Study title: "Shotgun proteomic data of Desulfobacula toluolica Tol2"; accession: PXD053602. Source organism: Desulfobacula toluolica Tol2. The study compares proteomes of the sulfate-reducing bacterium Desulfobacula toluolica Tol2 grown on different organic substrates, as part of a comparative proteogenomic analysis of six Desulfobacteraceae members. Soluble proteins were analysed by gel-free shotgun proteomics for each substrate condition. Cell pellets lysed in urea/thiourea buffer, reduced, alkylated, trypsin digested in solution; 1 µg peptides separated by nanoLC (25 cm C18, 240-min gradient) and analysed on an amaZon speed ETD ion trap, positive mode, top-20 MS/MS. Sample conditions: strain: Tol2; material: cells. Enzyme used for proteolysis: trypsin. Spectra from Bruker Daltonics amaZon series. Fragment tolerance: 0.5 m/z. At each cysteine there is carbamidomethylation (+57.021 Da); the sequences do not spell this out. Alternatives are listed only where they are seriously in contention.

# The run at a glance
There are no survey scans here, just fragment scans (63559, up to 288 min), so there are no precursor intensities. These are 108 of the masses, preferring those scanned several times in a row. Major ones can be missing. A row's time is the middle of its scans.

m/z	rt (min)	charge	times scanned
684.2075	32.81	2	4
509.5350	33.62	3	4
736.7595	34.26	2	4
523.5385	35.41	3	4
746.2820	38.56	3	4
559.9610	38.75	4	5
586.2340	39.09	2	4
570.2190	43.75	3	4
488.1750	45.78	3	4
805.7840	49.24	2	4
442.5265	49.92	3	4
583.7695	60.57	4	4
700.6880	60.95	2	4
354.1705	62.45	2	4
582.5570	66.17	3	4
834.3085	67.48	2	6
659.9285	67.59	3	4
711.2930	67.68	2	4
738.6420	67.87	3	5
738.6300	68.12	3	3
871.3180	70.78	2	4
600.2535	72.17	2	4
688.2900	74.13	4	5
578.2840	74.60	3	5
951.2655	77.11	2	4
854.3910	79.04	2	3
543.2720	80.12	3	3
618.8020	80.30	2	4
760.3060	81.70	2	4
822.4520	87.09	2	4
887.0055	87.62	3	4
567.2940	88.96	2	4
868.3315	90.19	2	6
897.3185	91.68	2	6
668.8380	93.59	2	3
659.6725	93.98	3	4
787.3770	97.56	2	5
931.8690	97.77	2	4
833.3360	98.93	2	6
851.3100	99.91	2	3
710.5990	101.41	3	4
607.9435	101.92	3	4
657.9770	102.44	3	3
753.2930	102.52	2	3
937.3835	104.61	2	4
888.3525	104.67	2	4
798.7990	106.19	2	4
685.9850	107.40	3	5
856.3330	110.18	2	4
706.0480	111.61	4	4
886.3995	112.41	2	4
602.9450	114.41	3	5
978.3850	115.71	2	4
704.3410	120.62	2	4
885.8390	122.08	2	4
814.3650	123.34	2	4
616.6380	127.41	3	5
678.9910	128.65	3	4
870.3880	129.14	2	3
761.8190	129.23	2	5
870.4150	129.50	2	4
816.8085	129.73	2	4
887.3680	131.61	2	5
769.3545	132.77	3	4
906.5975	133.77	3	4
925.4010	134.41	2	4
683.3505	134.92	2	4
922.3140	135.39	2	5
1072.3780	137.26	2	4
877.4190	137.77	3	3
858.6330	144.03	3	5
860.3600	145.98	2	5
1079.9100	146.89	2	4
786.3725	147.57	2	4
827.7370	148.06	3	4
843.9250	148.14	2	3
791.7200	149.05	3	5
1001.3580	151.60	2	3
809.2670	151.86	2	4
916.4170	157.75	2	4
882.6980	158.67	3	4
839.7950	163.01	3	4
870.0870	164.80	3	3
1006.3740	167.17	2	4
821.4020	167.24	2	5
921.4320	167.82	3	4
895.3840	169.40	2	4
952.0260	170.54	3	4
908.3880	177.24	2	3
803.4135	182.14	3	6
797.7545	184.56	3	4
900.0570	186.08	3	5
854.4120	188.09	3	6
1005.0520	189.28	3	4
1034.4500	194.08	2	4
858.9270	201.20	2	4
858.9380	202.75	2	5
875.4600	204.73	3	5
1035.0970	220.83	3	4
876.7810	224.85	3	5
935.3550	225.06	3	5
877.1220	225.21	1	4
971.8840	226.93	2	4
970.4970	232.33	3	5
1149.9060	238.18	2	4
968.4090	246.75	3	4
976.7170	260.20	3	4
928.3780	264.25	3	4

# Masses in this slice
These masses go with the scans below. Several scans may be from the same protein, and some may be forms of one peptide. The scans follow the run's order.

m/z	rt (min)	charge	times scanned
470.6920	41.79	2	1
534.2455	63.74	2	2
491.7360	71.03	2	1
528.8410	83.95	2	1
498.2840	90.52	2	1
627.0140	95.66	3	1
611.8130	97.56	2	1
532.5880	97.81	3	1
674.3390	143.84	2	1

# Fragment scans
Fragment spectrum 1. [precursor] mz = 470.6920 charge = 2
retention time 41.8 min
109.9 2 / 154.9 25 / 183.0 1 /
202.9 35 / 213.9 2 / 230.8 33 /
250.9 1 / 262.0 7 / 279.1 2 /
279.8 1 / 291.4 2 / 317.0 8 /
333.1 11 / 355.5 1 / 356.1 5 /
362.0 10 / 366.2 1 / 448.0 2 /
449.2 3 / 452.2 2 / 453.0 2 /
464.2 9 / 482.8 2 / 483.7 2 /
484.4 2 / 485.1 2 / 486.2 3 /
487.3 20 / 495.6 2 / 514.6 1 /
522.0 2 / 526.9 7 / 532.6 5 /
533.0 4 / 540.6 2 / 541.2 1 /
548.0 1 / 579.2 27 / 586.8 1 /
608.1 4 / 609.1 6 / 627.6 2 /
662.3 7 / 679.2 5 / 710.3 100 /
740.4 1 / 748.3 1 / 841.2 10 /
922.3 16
Matched peaks: 262.0 [y2 +SR]; 333.1 [y3 +A]; 464.2 [y4 +M]; 579.2 [y5 +D]; 710.3 [y6 +M]; 841.2 [y7 +M]; 230.8 [b2 +VM]; 362.0 [b3 +M]; 608.1 [b5 +DM]; 679.2 [b6 +A]; 202.9 [a2]
Proposed sequence: VMMDMASR (prob. 99%)
From: Carbon monoxide dehydrogenase (cdhA, K0NEL0)

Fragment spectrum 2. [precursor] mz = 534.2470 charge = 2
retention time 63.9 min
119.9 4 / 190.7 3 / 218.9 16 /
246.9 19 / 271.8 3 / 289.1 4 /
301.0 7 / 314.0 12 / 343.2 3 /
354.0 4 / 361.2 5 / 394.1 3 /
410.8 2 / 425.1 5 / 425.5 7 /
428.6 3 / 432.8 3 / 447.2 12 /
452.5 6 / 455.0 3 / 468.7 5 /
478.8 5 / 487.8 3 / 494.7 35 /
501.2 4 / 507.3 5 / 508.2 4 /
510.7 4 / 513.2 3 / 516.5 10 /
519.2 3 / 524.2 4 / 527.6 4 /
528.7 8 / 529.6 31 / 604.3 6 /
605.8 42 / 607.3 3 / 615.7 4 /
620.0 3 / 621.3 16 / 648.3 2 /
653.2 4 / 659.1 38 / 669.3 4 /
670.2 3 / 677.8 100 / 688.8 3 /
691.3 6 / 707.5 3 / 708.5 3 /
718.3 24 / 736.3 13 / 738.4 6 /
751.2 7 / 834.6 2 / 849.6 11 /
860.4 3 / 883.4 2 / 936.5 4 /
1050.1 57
Matched peaks: 289.1 [y2 +NR]; 507.3 [y4 +FA]; 621.3 [y5 +N]; 736.3 [y6 +D]; 849.6 [y7 +I]; 936.5 [y8 +S]; 468.7 [y8(2+)]; 218.9 [b2 +MS]; 447.2 [b4 +ID]; 343.2 [y3-NH3]; 604.3 [y5-NH3]; 718.3 [y6-H2O]; 314.0 [b3-H2O]; 691.3 [b6-NH3]
Proposed sequence: MSIDNFANR (prob. 99%)
From: Carbon monoxide dehydrogenase (cdhA, K0NEL0)

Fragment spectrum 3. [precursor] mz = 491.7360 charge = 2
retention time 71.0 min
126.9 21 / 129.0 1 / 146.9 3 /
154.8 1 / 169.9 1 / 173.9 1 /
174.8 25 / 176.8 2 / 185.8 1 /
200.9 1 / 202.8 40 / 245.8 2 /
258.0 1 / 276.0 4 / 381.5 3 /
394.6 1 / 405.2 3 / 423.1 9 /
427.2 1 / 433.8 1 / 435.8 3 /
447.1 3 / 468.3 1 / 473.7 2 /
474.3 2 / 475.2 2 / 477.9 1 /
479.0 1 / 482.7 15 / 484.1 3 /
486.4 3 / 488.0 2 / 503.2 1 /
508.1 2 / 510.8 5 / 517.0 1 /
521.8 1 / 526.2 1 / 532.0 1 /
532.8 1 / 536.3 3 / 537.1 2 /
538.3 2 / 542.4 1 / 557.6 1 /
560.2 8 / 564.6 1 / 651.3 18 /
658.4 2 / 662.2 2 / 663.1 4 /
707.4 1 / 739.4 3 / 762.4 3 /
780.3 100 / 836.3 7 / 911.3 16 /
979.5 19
Matched peaks: 276.0 [y2 +EK]; 423.1 [y3 +F]; 536.3 [y4 +I]; 651.3 [y5 +D]; 780.3 [y6 +E]; 911.3 [y7 +M]; 447.1 [b4]; 560.2 [b5 +I]; 836.3 [b7 +FE]; 405.2 [y3-H2O]; 762.4 [y6-H2O]; 482.7 [precursor-H2O(2+)]
Proposed sequence: AMEDIFEK (prob. 99%)
From: PadB1: phenylacetyl-CoA:acceptor oxidoreductase, subunit B (padB1, K0N2N7)

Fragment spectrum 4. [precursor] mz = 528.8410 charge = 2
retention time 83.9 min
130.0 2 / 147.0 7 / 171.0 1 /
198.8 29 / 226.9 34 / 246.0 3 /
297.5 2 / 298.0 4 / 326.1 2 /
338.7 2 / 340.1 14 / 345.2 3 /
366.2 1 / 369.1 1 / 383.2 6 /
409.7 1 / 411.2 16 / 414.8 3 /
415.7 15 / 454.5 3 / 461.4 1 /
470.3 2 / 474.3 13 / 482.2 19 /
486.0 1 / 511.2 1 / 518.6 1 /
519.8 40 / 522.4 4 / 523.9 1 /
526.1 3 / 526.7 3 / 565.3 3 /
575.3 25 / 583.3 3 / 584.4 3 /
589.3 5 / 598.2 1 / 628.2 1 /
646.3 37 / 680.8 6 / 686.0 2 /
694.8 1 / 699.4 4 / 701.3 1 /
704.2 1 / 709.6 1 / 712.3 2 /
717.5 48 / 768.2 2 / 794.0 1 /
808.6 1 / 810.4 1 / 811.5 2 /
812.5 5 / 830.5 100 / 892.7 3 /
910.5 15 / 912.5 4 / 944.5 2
Matched peaks: 147.0 [y1 +K]; 246.0 [y2 +V]; 345.2 [y3 +V]; 474.3 [y4 +E]; 575.3 [y5 +T]; 646.3 [y6 +A]; 717.5 [y7 +A]; 830.5 [y8 +L]; 415.7 [y8(2+)]; 226.9 [b2 +IL]; 340.1 [b3 +L]; 411.2 [b4 +A]; 482.2 [b5 +A]; 583.3 [b6 +T]; 712.3 [b7 +E]; 910.5 [b9 +VV]; 699.4 [y7-H2O]; 812.5 [y8-H2O]; 565.3 [b6-H2O]; 892.7 [b9-H2O]; 198.8 [a2]; 383.2 [a4]; 519.8 [precursor-H2O(2+)]
Proposed sequence: ILLAATEVVK (prob. 99%)
From: Carbon monoxide dehydrogenase (cdhA, K0NEL0)

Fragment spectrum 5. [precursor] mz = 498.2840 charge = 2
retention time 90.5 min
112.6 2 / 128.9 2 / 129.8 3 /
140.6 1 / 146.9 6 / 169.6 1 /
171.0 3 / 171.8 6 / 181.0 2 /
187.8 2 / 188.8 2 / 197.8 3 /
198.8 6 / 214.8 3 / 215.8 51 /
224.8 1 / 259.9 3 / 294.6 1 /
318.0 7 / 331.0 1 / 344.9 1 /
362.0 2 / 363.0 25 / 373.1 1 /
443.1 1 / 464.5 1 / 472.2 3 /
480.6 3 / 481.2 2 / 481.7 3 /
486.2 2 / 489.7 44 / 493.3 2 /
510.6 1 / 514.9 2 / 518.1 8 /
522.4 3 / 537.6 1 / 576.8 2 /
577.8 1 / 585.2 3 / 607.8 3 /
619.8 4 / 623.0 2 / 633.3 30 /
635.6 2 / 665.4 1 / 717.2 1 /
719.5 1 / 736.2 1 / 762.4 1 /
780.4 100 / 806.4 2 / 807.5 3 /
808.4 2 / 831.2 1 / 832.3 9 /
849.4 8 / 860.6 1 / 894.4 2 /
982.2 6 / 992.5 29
Matched peaks: 146.9 [y1 +K]; 259.9 [y2 +I]; 633.3 [y5 +PYL]; 780.4 [y6 +F]; 215.8 [b2 +TN]; 363.0 [b3 +F]; 623.0 [b5 +PY]; 849.4 [b7 +LI]; 129.8 [y1-NH3]; 518.1 [y4-H2O]; 197.8 [b2-H2O]; 198.8 [b2-NH3]; 832.3 [b7-NH3]
Proposed sequence: TNFPYLIK (prob. 85%)
From: PadB1: phenylacetyl-CoA:acceptor oxidoreductase, subunit B (padB1, K0N2N7)

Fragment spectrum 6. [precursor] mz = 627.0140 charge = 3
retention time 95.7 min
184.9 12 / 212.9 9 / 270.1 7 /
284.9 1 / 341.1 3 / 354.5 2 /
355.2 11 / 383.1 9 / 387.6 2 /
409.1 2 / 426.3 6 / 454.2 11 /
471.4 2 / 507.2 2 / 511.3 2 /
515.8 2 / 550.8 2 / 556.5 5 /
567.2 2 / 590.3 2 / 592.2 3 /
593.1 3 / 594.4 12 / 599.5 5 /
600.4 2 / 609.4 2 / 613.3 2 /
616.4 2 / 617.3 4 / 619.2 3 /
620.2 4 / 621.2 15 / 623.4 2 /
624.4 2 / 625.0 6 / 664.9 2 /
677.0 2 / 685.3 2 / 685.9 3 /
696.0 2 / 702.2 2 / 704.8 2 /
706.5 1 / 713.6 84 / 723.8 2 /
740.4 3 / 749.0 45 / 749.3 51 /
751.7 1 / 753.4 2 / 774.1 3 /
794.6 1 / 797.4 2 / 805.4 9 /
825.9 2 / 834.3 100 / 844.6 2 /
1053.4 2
Matched peaks: 507.2 [y9(2+)]; 592.2 [y11(2+) +GL]; 713.6 [y14(2+) +GQG]; 749.3 [y15(2+) +A]; 805.4 [y16(2+) +I]; 834.3 [y17(2+) +G]; 594.4 [y18(3+) +I]; 212.9 [b2 +VI]; 270.1 [b3 +G]; 383.1 [b4 +I]; 454.2 [b5 +A]; 511.3 [b6 +G]; 567.2 [y5-NH3]; 184.9 [a2]; 355.2 [a4]
Proposed sequence: VIGIAGQGGLWADGRPIAK (prob. 99%)
From: PadB1: phenylacetyl-CoA:acceptor oxidoreductase, subunit B (padB1, K0N2N7)

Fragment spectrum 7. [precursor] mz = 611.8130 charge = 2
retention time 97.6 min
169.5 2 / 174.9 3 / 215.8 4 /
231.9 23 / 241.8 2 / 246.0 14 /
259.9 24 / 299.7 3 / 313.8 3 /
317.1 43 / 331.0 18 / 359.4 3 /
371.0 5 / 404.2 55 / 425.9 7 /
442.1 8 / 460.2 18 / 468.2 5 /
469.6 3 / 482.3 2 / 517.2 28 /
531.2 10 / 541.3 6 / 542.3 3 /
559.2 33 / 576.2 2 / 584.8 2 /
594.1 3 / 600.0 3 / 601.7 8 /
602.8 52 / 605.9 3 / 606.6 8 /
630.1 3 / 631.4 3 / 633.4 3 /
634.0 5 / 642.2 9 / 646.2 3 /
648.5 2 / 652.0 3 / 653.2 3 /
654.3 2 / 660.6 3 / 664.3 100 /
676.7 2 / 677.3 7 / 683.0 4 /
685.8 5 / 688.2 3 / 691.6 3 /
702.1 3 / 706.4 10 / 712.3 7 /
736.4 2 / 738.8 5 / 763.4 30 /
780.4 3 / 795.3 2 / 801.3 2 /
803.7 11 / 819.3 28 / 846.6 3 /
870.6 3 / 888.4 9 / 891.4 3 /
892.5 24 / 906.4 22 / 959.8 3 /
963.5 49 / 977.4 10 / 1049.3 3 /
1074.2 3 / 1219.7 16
Matched peaks: 174.9 [y1 +R]; 246.0 [y2 +A]; 317.1 [y3 +A]; 404.2 [y4 +S]; 517.2 [y5 +L]; 664.3 [y6 +F]; 763.4 [y7 +V]; 892.5 [y8 +E]; 963.5 [y9 +A]; 482.3 [y9(2+)]; 259.9 [b2 +CV]; 331.0 [b3 +A]; 460.2 [b4 +E]; 559.2 [b5 +V]; 706.4 [b6 +F]; 819.3 [b7 +L]; 906.4 [b8 +S]; 977.4 [b9 +A]; 646.2 [y6-H2O]; 442.1 [b4-H2O]; 688.2 [b6-H2O]; 801.3 [b7-H2O]; 888.4 [b8-H2O]; 231.9 [a2]; 531.2 [a5]; 602.8 [precursor-H2O(2+)]
Proposed sequence: CVAEVFLSAAR (prob. 99%)
From: Carbon monoxide dehydrogenase (cdhA, K0NEL0)

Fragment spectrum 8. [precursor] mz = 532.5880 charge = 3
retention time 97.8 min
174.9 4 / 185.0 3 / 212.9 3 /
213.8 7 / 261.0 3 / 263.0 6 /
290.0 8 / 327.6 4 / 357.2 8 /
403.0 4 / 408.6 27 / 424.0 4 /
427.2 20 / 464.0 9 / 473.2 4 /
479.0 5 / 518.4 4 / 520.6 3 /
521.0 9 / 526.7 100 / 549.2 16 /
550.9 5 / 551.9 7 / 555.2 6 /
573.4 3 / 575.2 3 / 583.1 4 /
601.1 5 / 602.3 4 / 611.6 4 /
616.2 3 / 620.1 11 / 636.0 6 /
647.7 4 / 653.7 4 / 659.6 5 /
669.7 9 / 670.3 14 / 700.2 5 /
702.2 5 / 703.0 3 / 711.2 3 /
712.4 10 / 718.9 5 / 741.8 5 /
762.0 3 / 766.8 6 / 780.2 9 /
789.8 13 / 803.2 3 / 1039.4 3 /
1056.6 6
Matched peaks: 290.0 [y2 +DR]; 427.2 [y3 +H]; 408.6 [y6(2+) +YLI]; 473.2 [y7(2+) +E]; 620.1 [y9(2+) +YM]; 670.3 [y10(2+) +V]; 357.2 [b3 +CPV]; 780.2 [b6 +YME]; 653.7 [b10(2+)]; 711.2 [b11(2+) +D]; 526.7 [precursor-H2O(3+)]
Proposed sequence: CPVYMEYLIHDR (prob. 99%)
From: PadB1: phenylacetyl-CoA:acceptor oxidoreductase, subunit B (padB1, K0N2N7)

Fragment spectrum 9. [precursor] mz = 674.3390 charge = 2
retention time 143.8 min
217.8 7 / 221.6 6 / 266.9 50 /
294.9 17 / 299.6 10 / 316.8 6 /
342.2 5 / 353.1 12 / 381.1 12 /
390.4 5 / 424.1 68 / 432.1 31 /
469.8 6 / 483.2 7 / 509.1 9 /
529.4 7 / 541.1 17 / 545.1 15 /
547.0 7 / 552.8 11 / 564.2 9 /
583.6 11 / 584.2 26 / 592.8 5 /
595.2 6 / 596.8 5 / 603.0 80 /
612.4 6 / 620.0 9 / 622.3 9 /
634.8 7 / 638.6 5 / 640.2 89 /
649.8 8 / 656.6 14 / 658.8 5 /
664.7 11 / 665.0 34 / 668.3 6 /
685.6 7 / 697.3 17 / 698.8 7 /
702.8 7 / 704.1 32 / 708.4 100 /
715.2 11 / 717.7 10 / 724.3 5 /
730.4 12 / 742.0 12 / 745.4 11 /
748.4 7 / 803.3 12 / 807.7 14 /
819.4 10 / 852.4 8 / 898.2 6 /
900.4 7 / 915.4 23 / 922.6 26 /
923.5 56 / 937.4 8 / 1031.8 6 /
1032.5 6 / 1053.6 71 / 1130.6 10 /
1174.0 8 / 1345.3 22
Matched peaks: 432.1 [y4]; 545.1 [y5 +I]; 708.4 [y6 +Y]; 922.6 [y8 +DV]; 1053.6 [y9 +M]; 294.9 [b2 +FF]; 541.1 [b4 +MD]; 640.2 [b5 +V]; 803.3 [b6 +Y]; 1130.6 [b9 +IDV]; 622.3 [b5-H2O]; 898.2 [b7-H2O]; 266.9 [a2]; 665.0 [precursor-H2O(2+)]
Proposed sequence: FFMDVYIDVAK (prob. 99%)
From: PadB1: phenylacetyl-CoA:acceptor oxidoreductase, subunit B (padB1, K0N2N7)

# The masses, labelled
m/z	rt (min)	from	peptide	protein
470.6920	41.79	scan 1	VMMDMASR	cdhA
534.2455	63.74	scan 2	MSIDNFANR	cdhA
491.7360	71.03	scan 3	AMEDIFEK	padB1
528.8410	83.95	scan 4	ILLAATEVVK	cdhA
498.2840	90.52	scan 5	TNFPYLIK	padB1
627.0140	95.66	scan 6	VIGIAGQGGLWADGRPIAK	padB1
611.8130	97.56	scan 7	CVAEVFLSAAR	cdhA
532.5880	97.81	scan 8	CPVYMEYLIHDR	padB1
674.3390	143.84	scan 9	FFMDVYIDVAK	padB1

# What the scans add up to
- Scans 1, 2, 4 and 7: 4 peptides of Carbon monoxide dehydrogenase (cdhA, K0NEL0). These scans cover residues 120-130, 414-422, 555-564 and 666-673 of its 678 residues.
- Scans 3, 5, 6, 8 and 9: 5 peptides of PadB1: phenylacetyl-CoA:acceptor oxidoreductase, subunit B (padB1, K0N2N7). These scans cover residues 269-276, 599-609, 686-697, 699-706 and 815-833 of its 868 residues.